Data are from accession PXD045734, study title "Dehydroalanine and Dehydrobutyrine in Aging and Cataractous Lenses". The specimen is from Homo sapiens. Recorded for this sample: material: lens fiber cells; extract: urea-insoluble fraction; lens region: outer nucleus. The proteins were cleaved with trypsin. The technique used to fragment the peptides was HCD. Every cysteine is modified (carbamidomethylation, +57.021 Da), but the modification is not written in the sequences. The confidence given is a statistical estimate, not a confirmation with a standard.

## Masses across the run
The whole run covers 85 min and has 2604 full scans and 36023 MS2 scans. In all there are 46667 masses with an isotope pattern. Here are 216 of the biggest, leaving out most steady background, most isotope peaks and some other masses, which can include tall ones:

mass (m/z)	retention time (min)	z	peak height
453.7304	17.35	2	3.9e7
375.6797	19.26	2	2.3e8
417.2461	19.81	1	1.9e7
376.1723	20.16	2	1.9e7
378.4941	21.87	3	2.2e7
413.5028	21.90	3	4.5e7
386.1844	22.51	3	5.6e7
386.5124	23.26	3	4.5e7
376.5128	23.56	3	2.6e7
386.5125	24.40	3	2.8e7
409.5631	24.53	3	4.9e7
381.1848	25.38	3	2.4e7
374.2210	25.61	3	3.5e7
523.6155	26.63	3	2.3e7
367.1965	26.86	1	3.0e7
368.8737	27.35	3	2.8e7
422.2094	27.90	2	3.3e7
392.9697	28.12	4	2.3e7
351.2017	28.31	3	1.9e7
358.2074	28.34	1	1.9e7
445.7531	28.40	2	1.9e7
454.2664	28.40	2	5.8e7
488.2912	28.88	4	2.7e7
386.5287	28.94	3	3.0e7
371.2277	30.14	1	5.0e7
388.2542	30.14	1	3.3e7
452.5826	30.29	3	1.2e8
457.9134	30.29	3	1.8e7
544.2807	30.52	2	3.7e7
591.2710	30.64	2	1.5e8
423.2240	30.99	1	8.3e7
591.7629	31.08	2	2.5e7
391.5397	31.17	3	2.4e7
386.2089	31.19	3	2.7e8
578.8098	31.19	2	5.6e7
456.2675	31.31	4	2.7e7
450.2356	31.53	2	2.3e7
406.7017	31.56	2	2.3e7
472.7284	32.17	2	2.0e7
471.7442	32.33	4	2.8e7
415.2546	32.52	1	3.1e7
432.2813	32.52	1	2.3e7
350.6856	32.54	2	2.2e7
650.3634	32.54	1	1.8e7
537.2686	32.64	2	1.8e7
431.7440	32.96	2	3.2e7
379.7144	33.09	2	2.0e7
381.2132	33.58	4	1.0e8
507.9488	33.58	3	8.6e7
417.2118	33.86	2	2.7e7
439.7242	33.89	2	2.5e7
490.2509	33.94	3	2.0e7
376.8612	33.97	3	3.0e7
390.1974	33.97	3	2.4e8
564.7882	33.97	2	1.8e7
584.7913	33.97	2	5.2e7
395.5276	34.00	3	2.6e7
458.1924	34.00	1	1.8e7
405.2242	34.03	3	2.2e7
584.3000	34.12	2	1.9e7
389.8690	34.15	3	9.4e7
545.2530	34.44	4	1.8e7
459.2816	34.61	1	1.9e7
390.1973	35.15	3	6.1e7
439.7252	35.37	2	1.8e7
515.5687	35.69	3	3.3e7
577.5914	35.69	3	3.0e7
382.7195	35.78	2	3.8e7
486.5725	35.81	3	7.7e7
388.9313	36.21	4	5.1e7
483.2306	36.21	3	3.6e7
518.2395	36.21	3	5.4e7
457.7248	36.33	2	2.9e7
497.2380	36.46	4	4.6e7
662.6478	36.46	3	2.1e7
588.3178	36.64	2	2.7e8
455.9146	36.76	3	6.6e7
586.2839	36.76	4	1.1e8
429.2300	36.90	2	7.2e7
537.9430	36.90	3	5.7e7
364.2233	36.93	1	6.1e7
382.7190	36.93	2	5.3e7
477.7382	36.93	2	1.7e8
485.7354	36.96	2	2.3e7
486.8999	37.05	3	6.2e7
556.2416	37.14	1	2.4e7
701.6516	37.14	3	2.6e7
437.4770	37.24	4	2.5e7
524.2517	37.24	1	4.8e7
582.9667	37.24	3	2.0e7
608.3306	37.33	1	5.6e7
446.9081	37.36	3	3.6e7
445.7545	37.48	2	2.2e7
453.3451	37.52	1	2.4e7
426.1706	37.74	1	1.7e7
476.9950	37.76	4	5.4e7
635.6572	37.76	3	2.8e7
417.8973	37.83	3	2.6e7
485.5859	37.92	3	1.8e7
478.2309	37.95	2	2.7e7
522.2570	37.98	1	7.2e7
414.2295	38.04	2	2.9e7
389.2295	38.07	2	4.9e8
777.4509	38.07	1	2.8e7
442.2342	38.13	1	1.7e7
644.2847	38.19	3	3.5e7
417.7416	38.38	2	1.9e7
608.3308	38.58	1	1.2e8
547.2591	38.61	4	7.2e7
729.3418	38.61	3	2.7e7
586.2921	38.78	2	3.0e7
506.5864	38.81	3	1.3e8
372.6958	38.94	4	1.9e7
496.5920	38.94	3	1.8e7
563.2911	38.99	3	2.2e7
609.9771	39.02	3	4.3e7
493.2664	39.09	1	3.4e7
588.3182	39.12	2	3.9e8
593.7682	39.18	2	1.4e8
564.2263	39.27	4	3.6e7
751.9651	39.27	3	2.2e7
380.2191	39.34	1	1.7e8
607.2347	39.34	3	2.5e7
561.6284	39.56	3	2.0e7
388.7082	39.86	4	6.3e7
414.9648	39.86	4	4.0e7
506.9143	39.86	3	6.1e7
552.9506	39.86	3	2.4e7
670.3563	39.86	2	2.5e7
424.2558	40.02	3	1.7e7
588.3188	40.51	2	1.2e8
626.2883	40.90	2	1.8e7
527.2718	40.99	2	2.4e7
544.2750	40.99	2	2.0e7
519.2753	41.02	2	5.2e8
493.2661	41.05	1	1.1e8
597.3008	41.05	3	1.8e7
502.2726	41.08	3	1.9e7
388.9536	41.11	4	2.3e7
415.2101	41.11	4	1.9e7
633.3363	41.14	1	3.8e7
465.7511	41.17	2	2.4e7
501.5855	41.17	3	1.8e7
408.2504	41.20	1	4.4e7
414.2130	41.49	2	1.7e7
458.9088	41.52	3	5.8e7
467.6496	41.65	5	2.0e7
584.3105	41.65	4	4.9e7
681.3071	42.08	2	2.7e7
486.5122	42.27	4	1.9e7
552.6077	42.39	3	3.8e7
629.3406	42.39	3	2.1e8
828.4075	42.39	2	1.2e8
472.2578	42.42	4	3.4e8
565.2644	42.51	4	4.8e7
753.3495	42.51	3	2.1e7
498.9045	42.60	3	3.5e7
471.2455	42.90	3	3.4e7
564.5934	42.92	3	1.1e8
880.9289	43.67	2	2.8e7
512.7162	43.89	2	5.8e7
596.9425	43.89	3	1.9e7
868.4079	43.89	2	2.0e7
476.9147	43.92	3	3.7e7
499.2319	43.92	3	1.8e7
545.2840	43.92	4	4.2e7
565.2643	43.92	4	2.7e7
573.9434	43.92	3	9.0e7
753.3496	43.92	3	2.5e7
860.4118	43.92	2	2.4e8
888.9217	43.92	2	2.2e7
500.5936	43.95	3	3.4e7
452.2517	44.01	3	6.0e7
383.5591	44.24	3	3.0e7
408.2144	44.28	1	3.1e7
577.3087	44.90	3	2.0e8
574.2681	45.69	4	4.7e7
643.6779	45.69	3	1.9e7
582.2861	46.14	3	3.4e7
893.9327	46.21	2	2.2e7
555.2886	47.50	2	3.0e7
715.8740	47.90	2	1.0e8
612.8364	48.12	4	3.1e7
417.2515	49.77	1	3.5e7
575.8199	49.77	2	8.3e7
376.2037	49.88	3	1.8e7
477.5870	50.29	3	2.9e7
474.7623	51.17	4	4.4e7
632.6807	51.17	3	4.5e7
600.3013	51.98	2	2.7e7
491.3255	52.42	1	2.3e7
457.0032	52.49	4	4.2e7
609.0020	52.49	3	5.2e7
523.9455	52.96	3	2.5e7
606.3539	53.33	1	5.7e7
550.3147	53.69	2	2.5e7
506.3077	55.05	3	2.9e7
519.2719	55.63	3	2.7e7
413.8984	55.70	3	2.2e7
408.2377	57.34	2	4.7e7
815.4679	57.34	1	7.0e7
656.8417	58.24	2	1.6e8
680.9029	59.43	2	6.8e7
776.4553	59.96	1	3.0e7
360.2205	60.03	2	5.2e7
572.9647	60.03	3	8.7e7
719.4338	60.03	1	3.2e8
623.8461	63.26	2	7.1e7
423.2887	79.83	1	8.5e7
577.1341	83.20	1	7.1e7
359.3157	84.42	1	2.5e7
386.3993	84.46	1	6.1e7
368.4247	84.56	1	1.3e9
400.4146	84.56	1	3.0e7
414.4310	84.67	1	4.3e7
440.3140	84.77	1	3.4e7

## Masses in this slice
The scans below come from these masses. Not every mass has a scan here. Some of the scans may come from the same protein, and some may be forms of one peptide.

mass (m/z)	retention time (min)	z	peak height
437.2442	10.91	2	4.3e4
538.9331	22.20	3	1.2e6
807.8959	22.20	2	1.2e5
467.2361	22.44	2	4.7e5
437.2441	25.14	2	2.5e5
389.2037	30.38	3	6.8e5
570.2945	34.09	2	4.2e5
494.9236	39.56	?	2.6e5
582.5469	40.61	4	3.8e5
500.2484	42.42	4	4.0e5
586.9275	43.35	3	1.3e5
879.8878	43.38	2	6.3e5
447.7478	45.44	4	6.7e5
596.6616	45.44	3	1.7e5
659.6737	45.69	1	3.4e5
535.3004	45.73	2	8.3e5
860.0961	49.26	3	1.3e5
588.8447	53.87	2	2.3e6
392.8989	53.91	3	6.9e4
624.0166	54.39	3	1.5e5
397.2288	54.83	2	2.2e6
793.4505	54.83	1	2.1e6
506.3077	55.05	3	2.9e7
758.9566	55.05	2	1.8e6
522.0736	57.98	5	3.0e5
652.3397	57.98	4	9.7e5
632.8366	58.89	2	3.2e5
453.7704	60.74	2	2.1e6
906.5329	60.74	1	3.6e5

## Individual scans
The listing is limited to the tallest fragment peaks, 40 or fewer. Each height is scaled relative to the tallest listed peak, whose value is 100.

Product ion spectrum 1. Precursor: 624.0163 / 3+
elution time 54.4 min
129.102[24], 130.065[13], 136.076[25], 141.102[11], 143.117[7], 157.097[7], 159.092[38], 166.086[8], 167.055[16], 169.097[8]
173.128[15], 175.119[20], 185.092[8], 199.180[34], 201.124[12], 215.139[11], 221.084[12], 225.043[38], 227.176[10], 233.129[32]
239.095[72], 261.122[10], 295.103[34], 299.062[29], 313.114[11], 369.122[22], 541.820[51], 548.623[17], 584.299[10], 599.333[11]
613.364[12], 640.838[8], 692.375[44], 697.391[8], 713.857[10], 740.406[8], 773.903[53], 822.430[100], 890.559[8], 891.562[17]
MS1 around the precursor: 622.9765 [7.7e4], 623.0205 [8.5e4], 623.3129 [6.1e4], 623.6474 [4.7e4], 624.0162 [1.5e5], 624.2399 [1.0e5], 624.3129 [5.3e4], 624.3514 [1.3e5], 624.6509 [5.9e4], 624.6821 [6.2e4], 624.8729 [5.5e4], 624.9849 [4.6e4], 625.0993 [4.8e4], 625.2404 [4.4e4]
Putative peptide: LLPYWN(+0.98)ERIAPEVLR
Chance of being right: 99%
Alternative assignments: -
Source protein: Bisphosphoglycerate mutase (BPGM, P07738)
Matched peaks: 822.430 y13²⁺; 773.903 y12²⁺; 541.820 y9²⁺; 692.375 y11²⁺; 159.092 imm. W; 199.180 a2; 233.129 PY-CO internal; 136.076 imm. Y; 175.119 y1; 548.623 y13³⁺; 613.364 y5; 599.333 y10²⁺; 141.102 AP-CO internal; 261.122 PY internal; 227.176 b2; 169.097 AP internal

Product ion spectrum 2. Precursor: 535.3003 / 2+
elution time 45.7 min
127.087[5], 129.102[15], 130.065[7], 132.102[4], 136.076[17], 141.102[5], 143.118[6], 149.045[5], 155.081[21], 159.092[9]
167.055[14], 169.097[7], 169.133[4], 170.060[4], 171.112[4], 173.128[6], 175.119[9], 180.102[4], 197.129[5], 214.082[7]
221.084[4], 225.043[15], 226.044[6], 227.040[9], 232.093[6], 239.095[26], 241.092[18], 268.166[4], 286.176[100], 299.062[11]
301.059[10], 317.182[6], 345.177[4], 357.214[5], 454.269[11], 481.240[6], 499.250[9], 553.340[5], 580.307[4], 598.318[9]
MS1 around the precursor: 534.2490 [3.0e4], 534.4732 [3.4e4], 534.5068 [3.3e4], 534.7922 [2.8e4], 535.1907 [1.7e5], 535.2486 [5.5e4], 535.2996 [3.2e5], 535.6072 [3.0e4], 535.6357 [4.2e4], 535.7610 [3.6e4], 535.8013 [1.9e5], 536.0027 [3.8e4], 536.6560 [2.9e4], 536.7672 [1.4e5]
Putative peptide: SSGLATVPAPGL
Chance of being right: 99%
Alternative assignments: -
Source protein: Phakinin (BFSP2, Q13515)
Matched peaks: 286.176 y3; 454.269 y5; 598.318 b7-H2O; 499.250 b6-H2O; 214.082 b3-H2O; 232.093 b3; 317.182 a4; 357.214 y4; 553.340 y6; 132.102 y1; 268.166 y3-H2O; 345.177 b4; 171.112 y2-H2O

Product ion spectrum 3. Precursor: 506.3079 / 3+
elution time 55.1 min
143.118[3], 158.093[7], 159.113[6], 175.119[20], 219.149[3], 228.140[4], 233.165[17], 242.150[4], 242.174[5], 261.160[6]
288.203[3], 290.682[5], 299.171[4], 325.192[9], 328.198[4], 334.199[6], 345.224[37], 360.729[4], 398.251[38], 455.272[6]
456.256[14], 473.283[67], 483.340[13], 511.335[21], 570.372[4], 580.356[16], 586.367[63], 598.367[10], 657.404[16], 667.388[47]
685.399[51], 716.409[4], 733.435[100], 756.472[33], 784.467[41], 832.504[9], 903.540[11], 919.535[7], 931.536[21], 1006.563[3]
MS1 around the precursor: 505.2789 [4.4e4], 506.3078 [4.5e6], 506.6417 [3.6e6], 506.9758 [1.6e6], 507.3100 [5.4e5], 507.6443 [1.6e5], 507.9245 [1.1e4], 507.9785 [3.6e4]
Putative peptide: RALGISSVFLQGLR
Chance of being right: 99%
Alternative assignments: -
Source protein: Phakinin (BFSP2, Q13515)
Matched peaks: 733.435 y6; 473.283 y4; 586.367 y5; 685.399 b7; 667.388 b7-H2O; 784.467 b8; 398.251 b4; 345.224 y3; 756.472 a8; 931.536 b9; 511.335 b5; 175.119 y1; 233.165 FL-CO internal; 657.404 a7; 580.356 b6-H2O; 456.256 y4-NH3; 483.340 a5; 903.540 a9; 598.367 b6; 832.504 y7; 919.535 y8; 158.093 y1-NH3; 455.272 y4-H2O; 334.199 b7-H2O²⁺; 261.160 FL internal; 290.682 b6-H2O²⁺; 716.409 y6-NH3; 328.198 y3-NH3; 299.171 LQG internal; 570.372 a6; 242.150 LQ internal; 288.203 y2; 1006.563 y9

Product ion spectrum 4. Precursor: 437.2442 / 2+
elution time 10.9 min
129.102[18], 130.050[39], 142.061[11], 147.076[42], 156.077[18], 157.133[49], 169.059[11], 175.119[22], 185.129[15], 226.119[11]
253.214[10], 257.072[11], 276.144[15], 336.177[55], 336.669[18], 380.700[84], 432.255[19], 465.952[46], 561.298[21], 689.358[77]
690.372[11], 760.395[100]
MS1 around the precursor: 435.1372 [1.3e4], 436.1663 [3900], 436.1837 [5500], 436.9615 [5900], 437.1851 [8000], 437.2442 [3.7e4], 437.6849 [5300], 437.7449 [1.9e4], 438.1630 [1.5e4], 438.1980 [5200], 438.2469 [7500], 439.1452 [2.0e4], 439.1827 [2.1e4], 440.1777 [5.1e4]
Putative peptide: IAQEKER
Chance of being right: 99%
Alternative assignments: -
Source protein: Glutathione synthetase (GSS, P48637)
Matched peaks: 760.395 y6; 380.700 y6²⁺; 689.358 y5; 336.177 y5-H2O²⁺; 157.133 a2; 175.119 y1; 561.298 y4; 432.255 y3; 336.669 y5-NH3²⁺; 185.129 b2

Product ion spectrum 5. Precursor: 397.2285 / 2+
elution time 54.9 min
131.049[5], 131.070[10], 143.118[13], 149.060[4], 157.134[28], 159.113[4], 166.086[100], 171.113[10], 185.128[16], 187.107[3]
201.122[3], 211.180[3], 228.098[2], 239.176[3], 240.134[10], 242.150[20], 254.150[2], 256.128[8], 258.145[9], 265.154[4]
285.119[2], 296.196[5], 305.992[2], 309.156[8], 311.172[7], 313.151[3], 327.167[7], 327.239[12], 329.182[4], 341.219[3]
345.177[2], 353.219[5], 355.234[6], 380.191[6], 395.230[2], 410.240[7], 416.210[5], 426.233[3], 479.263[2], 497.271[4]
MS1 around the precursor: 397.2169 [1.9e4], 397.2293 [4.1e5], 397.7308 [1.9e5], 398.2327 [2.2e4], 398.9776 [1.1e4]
Putative peptide: ALGISSVF
Chance of being right: 95%
Alternative assignments: -
Source protein: Phakinin (BFSP2, Q13515)
Matched peaks: 166.086 y1; 157.134 a2; 242.150 b3; 185.128 b2; 143.118 LG-CO internal; 327.239 a4; 171.113 LG internal; 240.134 GIS-H2O internal; 258.145 GIS internal; 355.234 b4; 265.154 y2; 159.113 SV-CO internal; 187.107 SV internal; 201.122 IS internal; 345.177 GISS internal

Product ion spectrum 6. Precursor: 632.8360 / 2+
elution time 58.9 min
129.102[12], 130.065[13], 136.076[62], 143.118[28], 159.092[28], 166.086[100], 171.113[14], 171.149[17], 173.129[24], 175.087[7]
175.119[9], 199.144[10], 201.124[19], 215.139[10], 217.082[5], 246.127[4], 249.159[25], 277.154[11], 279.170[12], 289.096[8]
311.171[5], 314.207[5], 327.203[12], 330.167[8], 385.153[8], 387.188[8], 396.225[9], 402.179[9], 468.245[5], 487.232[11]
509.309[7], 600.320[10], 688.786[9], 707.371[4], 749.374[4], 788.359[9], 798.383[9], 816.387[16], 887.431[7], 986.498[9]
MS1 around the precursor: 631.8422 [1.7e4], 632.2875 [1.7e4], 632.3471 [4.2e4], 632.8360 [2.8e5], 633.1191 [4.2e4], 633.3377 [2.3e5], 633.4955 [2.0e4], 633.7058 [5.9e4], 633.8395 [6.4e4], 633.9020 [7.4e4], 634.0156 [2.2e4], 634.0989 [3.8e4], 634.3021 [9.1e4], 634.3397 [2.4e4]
Putative peptide: VVQCISELGIF
Chance of being right: 99%
Alternative assignments: -
Source protein: Glutathione synthetase (GSS, P48637)
Matched peaks: 166.086 y1; 171.149 a2; 816.387 b7; 327.203 b3; 279.170 y2; 487.232 b4; 199.144 b2; 600.320 b5; 798.383 b7-H2O; 402.179 QCI internal; 986.498 b9; 387.188 SELG internal; 330.167 ISE internal

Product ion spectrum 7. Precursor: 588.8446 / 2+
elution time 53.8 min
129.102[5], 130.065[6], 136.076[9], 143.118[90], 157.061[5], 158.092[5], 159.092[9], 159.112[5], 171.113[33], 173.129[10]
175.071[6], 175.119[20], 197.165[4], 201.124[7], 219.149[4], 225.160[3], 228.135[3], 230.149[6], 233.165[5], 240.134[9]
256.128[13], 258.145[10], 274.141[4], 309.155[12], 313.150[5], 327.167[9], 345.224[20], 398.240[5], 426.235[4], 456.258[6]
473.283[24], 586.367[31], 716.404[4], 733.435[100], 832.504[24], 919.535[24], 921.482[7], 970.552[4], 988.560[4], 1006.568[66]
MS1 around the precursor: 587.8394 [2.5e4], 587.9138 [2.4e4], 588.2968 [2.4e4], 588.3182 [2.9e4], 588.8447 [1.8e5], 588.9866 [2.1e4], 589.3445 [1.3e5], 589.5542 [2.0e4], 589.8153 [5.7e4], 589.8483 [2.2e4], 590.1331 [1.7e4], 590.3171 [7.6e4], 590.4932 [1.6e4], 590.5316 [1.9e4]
Relative to scan 3, this peptide measures about 340.23 Da lighter. The peaks in common include that scan's y1, y3, y4, y5, y6, y7, y8 and y9. Shifted by that mass: that scan's b5 to 171.113 (b2 here), b6 to 258.145 (b3 here).
Putative peptide: GISSVFLQGLR
Chance of being right: 99%
Alternative assignments: -
Source protein: Phakinin (BFSP2, Q13515)
Matched peaks: 733.435 y6; 143.118 a2; 1006.568 y9; 171.113 b2; 586.367 y5; 919.535 y8; 832.504 y7; 473.283 y4; 175.119 y1; 345.224 y3; 256.128 SSV-H2O internal; 173.129 IS-CO internal; 258.145 b3; 327.167 b4-H2O; 240.134 b3-H2O; 201.124 IS internal; 456.258 y4-NH3; 175.071 SS internal; 230.149 a3; 157.061 SS-H2O internal; 158.092 y1-NH3; 716.404 y6-NH3; 274.141 SSV internal; 988.560 y9-H2O; 426.235 b5-H2O

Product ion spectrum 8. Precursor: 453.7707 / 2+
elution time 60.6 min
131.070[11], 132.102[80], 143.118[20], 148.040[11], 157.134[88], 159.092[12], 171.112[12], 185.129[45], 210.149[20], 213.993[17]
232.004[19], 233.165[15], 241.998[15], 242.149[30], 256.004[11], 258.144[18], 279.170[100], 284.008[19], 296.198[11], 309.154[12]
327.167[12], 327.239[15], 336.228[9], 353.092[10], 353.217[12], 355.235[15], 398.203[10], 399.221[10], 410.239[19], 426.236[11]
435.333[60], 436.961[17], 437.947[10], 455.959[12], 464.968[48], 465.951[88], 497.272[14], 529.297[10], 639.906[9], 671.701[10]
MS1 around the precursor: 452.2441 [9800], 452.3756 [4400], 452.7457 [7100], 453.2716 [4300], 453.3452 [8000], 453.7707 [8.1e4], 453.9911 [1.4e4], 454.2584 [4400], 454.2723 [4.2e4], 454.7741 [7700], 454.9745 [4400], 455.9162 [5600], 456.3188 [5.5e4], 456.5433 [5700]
Against scan 5, the neutral mass is about 113.08 Da heavier. Recurring here: that scan's b2, b3 and b4. Moved by the same mass: that scan's y1 to 279.170 (y2 here).
Putative peptide: ALGISSVFL
Chance of being right: 99%
Alternative assignments: -
Source protein: Phakinin (BFSP2, Q13515)
Matched peaks: 279.170 y2; 157.134 a2; 132.102 y1; 185.129 b2; 242.149 b3; 258.144 GIS internal; 327.239 a4; 355.235 b4; 529.297 b6

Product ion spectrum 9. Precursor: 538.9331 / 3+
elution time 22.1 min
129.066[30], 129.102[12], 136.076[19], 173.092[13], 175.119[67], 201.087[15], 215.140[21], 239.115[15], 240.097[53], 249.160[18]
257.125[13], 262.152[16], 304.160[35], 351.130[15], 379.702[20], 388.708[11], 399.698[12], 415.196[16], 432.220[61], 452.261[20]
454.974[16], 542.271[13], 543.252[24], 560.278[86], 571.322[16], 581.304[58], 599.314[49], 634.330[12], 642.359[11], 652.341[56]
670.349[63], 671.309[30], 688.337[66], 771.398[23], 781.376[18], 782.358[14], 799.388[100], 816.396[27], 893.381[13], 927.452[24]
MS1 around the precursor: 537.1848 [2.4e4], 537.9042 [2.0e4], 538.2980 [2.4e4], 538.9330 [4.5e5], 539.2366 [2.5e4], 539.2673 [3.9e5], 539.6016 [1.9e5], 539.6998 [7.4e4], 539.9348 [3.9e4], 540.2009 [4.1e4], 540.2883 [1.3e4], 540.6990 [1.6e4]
Putative peptide: EIRAEAEQQQQER
Chance of being right: 99%
Alternative assignments: -
Source protein: Phakinin (BFSP2, Q13515)
Matched peaks: 799.388 b7; 560.278 y4; 175.119 y1; 688.337 y5; 670.349 b6; 432.220 y3; 581.304 b5-H2O; 652.341 b6-H2O; 599.314 b5; 304.160 y2; 671.309 y5-NH3; 816.396 y6; 543.252 y4-NH3; 927.452 b8; 771.398 a7; 215.140 a2; 452.261 b4-H2O; 781.376 b7-H2O; 415.196 y3-NH3; 571.322 a5; 201.087 AE internal; 257.125 QQ internal; 542.271 y4-H2O; 173.092 AE-CO internal; 399.698 y6-H2O²⁺; 642.359 a6

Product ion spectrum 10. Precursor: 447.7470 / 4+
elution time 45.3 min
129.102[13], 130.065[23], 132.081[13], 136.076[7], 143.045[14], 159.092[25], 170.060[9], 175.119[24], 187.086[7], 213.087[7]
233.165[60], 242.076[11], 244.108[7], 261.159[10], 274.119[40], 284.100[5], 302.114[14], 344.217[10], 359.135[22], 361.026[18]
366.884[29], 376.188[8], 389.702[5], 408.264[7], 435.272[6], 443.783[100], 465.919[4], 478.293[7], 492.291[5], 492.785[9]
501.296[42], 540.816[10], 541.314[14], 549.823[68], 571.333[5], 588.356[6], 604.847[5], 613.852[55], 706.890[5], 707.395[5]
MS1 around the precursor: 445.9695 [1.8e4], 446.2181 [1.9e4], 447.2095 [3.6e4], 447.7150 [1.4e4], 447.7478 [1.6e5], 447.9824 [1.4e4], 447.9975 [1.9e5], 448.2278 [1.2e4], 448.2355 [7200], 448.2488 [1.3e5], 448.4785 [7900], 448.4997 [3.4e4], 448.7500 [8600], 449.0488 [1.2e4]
Putative peptide: FLDWGAPN(+0.98)AKVGSLRR
Chance of being right: 99%
Alternative assignments: -
Source protein: Gamma-crystallin B (CRYGB, P07316)
Matched peaks: 443.783 y8²⁺; 549.823 y10²⁺; 233.165 a2; 613.852 y12²⁺; 501.296 y9²⁺; 274.119 DW-CO internal; 366.884 y10³⁺; 159.092 imm. W; 175.119 y1; 359.135 DWG internal; 302.114 DW internal; 541.314 y10-NH3²⁺; 261.159 b2; 344.217 y6²⁺; 540.816 y10-H2O²⁺; 492.785 y9-NH3²⁺; 376.188 b3; 244.108 WG internal; 408.264 y7²⁺; 213.087 PN(+0.98) internal; 588.356 y5; 435.272 y8-NH3²⁺; 604.847 y12-H2O²⁺; 571.333 y5-NH3; 707.395 y13²⁺ M+1; 706.890 y13²⁺; 492.291 y9-H2O²⁺

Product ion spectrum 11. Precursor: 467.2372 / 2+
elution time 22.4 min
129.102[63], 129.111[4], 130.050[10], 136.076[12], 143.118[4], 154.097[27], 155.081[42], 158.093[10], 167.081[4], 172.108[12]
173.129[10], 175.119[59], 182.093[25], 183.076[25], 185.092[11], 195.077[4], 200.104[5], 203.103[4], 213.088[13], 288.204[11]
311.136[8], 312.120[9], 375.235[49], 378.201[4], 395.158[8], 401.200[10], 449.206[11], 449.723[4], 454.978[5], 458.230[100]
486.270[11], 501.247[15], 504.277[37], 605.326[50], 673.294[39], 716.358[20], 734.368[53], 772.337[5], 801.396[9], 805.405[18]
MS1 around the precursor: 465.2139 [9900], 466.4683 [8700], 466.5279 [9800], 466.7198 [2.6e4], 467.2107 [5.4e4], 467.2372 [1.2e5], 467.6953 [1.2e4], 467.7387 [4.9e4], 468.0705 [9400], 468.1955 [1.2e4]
Putative peptide: QAETESLR
Chance of being right: 99%
Alternative assignments: -
Source protein: Phakinin (BFSP2, Q13515)
Matched peaks: 458.230 prec-H2O²⁺; 175.119 y1; 734.368 y6; 605.326 y5; 375.235 y3; 504.277 y4; 183.076 b2-NH3; 182.093 b2-H2O; 716.358 y6-H2O; 805.405 y7; 172.108 a2; 486.270 y4-H2O; 288.204 y2; 158.093 y1-NH3; 312.120 b3-NH3; 311.136 b3-H2O; 200.104 b2

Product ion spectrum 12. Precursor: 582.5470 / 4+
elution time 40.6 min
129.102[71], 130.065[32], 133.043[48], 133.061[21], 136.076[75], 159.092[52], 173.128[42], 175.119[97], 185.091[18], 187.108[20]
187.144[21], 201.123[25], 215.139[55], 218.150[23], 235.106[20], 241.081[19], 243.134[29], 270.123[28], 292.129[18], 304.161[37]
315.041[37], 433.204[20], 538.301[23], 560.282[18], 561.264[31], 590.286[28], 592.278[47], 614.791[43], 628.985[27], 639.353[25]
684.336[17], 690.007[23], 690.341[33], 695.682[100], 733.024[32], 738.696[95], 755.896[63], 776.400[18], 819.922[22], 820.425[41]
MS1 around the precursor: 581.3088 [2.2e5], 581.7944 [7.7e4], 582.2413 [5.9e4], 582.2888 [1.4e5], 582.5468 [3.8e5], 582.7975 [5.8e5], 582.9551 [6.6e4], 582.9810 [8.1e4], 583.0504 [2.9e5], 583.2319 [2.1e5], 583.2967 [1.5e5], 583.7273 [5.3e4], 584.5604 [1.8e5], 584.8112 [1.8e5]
Putative peptide: LEAELREIRAEAEQQQQ(+0.98)ER
Chance of being right: 75%
Alternative assignments: none of these, probability 25%
Source protein: Phakinin (BFSP2, Q13515), if the peptide is right
Matched peaks: 695.682 y17³⁺; 175.119 y1; 738.696 y18³⁺; 755.896 b13²⁺; 215.139 a2; 820.425 b14²⁺ M+1; 304.161 y2; 561.264 y4; 243.134 b2; 628.985 y15³⁺; 819.922 b14²⁺; 433.204 y3

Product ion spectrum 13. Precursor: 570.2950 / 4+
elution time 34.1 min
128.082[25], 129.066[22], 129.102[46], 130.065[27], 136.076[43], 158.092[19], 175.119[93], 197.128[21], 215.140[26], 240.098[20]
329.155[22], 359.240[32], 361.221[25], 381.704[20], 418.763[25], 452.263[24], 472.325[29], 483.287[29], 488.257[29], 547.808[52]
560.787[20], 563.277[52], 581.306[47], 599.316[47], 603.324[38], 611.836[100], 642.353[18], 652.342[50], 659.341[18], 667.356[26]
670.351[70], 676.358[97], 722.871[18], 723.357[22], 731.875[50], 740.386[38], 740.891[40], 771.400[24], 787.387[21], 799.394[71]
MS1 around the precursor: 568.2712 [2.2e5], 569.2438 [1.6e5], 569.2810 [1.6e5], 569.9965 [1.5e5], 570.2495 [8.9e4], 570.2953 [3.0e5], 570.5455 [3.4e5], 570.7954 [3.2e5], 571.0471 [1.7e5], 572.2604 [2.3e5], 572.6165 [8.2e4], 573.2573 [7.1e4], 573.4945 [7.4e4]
Compared with scan 9, this peptide measures about 663.37 Da heavier. Recurring here: that scan's b5, b6, b7 and y1.
Putative peptide: EIRAEAEQQ(+0.98)QQ(+0.98)ERAHLLAR
Chance of being right: 90%
Alternative assignments: -
Source protein: Phakinin (BFSP2, Q13515)
Matched peaks: 611.836 y10²⁺; 676.358 y11²⁺; 175.119 y1; 799.394 b7; 670.351 b6; 547.808 y9²⁺; 731.875 y12-NH3²⁺; 652.342 b6-H2O; 581.306 b5-H2O; 599.316 b5; 740.891 y12²⁺ M+1; 740.386 y12²⁺; 603.324 y10-NH3²⁺; 359.240 y3; 483.287 y8²⁺; 472.325 y4; 667.356 y11-H2O²⁺; 215.140 a2; 418.763 y7²⁺; 771.400 a7; 452.263 b4-H2O; 158.092 y1-NH3; 642.353 a6

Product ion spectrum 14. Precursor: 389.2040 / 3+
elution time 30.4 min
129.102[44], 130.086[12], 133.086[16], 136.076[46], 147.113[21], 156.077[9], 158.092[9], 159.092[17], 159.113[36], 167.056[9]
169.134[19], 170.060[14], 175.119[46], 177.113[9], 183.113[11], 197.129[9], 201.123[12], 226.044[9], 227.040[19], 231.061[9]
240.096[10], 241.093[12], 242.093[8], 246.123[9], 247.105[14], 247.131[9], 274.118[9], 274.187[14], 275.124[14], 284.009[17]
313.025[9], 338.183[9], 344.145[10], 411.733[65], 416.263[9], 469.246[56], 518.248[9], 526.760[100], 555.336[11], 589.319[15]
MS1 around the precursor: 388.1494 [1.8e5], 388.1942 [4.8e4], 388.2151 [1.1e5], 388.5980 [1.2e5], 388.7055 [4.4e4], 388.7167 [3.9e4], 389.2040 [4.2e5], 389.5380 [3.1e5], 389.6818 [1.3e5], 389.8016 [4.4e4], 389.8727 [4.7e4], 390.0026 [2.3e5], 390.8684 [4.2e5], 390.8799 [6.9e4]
Putative peptide: LN(+0.98)DSYRLQR
Chance of being right: 99%
Alternative assignments: -
Source protein: Spectrin alpha chain, non-erythrocytic 1 (SPTAN1, Q13813)
Matched peaks: 526.760 y8²⁺; 411.733 y6²⁺; 469.246 y7²⁺; 175.119 y1; 136.076 imm. Y; 201.123 a2; 555.336 y4-NH3; 344.145 b3; 518.248 y8-NH3²⁺; 158.092 y1-NH3; 416.263 y3; 231.061 N(+0.98)D internal

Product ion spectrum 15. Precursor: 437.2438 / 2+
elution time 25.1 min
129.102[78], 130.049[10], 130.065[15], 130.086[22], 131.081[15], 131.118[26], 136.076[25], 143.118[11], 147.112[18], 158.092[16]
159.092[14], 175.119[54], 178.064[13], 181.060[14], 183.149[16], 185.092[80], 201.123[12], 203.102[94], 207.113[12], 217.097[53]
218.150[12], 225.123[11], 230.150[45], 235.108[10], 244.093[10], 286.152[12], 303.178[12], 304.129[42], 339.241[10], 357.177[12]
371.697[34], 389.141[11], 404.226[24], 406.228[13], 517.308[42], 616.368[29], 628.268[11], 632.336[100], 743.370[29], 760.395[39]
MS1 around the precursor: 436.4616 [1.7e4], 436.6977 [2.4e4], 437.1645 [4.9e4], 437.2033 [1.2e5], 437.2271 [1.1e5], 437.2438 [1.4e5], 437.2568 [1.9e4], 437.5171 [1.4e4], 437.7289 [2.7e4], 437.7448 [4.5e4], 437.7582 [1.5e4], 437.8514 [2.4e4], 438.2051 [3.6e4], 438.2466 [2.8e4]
Putative peptide: IQDITQR
Chance of being right: 99%
Alternative assignments: -
Source protein: Moesin (MSN, P26038)
Matched peaks: 632.336 y5; 175.119 y1; 517.308 y4; 760.395 y6; 371.697 y6-H2O²⁺; 743.370 y6-NH3; 404.226 y3; 158.092 y1-NH3; 357.177 b3; 303.178 y2; 286.152 y2-NH3; 225.123 b2-NH3

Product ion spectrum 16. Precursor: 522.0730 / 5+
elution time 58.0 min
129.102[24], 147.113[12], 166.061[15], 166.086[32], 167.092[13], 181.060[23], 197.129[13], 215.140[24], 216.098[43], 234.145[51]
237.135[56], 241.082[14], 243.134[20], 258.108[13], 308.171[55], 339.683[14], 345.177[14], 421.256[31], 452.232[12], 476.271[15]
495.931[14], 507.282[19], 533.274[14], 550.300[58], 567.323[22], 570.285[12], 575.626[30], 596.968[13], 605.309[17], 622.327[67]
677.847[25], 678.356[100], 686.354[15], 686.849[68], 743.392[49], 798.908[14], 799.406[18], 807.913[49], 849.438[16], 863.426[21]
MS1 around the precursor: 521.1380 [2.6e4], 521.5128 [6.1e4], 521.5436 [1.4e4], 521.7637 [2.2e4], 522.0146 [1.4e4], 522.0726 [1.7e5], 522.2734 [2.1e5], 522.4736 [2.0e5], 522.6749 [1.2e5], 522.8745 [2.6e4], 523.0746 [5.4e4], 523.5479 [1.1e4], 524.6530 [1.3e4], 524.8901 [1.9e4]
Putative peptide: VHALEQVSQELETQ(+0.98)LRMHLESK
Chance of being right: 95%
Alternative assignments: -
Source protein: Phakinin (BFSP2, Q13515)
Matched peaks: 678.356 b6; 686.849 y11²⁺; 622.327 y10²⁺; 550.300 b5; 237.135 b2; 308.171 b3; 234.145 y2; 743.392 y12²⁺; 807.913 y13²⁺; 216.098 SQ internal; 421.256 b4; 677.847 y11-H2O²⁺; 129.102 y1-H2O; 215.140 LE-CO internal; 863.426 y14-NH3²⁺; 243.134 LE internal; 507.282 y8²⁺; 799.406 y13-NH3²⁺; 476.271 y4; 686.354 y17³⁺; 495.931 y12³⁺; 339.683 b6²⁺; 798.908 y13-H2O²⁺; 345.177 y3-H2O; 258.108 EQ internal; 147.113 y1

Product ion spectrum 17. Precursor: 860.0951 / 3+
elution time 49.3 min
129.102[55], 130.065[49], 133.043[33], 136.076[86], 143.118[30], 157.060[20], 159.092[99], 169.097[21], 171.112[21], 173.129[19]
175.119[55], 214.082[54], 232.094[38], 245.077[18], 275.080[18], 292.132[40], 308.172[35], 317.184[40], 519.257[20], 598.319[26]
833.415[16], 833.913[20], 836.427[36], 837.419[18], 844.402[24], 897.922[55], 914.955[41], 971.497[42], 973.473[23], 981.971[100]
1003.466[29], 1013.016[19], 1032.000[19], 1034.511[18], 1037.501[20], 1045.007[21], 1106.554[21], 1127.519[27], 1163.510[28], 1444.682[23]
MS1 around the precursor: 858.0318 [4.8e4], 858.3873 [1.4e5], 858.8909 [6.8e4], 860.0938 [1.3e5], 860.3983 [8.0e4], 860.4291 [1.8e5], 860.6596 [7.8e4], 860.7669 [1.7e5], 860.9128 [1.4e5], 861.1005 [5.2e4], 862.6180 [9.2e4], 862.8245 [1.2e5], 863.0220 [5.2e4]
Putative peptide: SSGLATVPAPGLERDHGAVEDLGGCL
Chance of being right: 60%
Alternative assignments: none of these, probability 40%
Source protein: Phakinin (BFSP2, Q13515), if the peptide is right
Matched peaks: 981.971 y19²⁺; 897.922 y17²⁺; 214.082 b3-H2O; 292.132 y2; 232.094 b3; 133.043 imm. C(cam); 1127.519 y11; 598.319 b7-H2O; 844.402 y8-H2O; 973.473 y19-NH3²⁺; 1106.554 b23-H2O²⁺; 519.257 y5; 157.060 b2-H2O; 275.080 GGC internal

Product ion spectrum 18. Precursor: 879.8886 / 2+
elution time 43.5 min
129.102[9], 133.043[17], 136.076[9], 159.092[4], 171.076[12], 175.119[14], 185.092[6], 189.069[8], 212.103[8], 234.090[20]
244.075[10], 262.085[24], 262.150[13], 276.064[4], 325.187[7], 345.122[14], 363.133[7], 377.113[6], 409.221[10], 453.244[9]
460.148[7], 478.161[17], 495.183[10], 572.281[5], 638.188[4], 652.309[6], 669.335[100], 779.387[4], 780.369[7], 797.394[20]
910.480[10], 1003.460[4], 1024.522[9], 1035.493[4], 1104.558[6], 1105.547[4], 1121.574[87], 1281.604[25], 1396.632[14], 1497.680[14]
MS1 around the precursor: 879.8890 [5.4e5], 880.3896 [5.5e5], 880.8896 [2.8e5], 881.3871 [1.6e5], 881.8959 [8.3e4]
Putative peptide: CTTDCPNLQPYFSR
Chance of being right: 99%
Alternative assignments: -
Source protein: Gamma-crystallin B (CRYGB, P07316)
Matched peaks: 669.335 y5; 1121.574 y9; 1281.604 y10; 262.085 b2; 234.090 a2; 797.394 y6; 133.043 a1; 478.161 b4; 345.122 b3-H2O; 175.119 y1; 1396.632 y11; 1497.680 y12; 262.150 y2; 244.075 b2-H2O; 409.221 y3; 910.480 y7; 453.244 PNLQ internal; 136.076 imm. Y; 1024.522 y8; 212.103 PN internal; 325.187 PNL internal; 780.369 y6-NH3; 460.148 b4-H2O; 363.133 b3; 377.113 TDC internal; 1104.558 y9-NH3; 652.309 y5-NH3; 572.281 y4; 779.387 y6-H2O; 276.064 DC internal; 638.188 b5

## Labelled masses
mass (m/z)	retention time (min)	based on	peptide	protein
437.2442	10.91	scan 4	IAQEKER	GSS
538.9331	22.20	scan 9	EIRAEAEQQQQER	BFSP2
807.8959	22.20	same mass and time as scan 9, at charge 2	EIRAEAEQQQQER	BFSP2
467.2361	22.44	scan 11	QAETESLR	BFSP2
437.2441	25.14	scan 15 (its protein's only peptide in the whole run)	IQDITQR	MSN (rests on one peptide)
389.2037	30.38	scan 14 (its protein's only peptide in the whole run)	LN(+0.98)DSYRLQR	SPTAN1 (rests on one peptide)
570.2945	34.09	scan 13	EIRAEAEQQ(+0.98)QQ(+0.98)ERAHLLAR	BFSP2
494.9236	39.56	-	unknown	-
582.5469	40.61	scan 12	LEAELREIRAEAEQQQQ(+0.98)ER (uncertain)	BFSP2, if the peptide is right
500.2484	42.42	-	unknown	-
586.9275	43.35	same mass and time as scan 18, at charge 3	CTTDCPNLQPYFSR	CRYGB
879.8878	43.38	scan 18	CTTDCPNLQPYFSR	CRYGB
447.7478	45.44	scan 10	FLDWGAPN(+0.98)AKVGSLRR	CRYGB
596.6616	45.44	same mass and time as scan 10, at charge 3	FLDWGAPN(+0.98)AKVGSLRR	CRYGB
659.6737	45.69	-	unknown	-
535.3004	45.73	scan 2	SSGLATVPAPGL	BFSP2
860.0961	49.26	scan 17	SSGLATVPAPGLERDHGAVEDLGGCL (uncertain)	BFSP2, if the peptide is right
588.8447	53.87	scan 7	GISSVFLQGLR	BFSP2
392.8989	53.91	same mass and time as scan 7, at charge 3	GISSVFLQGLR	BFSP2
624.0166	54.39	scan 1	LLPYWN(+0.98)ERIAPEVLR	BPGM
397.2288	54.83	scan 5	ALGISSVF	BFSP2
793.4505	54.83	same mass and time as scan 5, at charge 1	ALGISSVF	BFSP2
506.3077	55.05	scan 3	RALGISSVFLQGLR	BFSP2
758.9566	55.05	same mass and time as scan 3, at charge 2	RALGISSVFLQGLR	BFSP2
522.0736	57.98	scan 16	VHALEQVSQELETQ(+0.98)LRMHLESK	BFSP2
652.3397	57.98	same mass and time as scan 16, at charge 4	VHALEQVSQELETQ(+0.98)LRMHLESK	BFSP2
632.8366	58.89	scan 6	VVQCISELGIF	GSS
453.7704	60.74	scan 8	ALGISSVFL	BFSP2
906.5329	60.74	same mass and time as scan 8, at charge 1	ALGISSVFL	BFSP2

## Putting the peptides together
- Scans 2, 3, 5, 7, 8, 9, 11, 13 and 16: 9 peptides of Phakinin (BFSP2, Q13515). These scans cover residues 76-101, 122-143, 332-339 and 376-394 of its 415 residues. Scans 12 and 17 may belong here too.
- Scans 4 and 6: 2 peptides of Glutathione synthetase (GSS, P48637). These scans cover residues 209-215 and 419-429 of its 474 residues.
- Scans 10 and 18: 2 peptides of Gamma-crystallin B (CRYGB, P07316). These scans cover residues 19-32 and 155-170 of its 175 residues.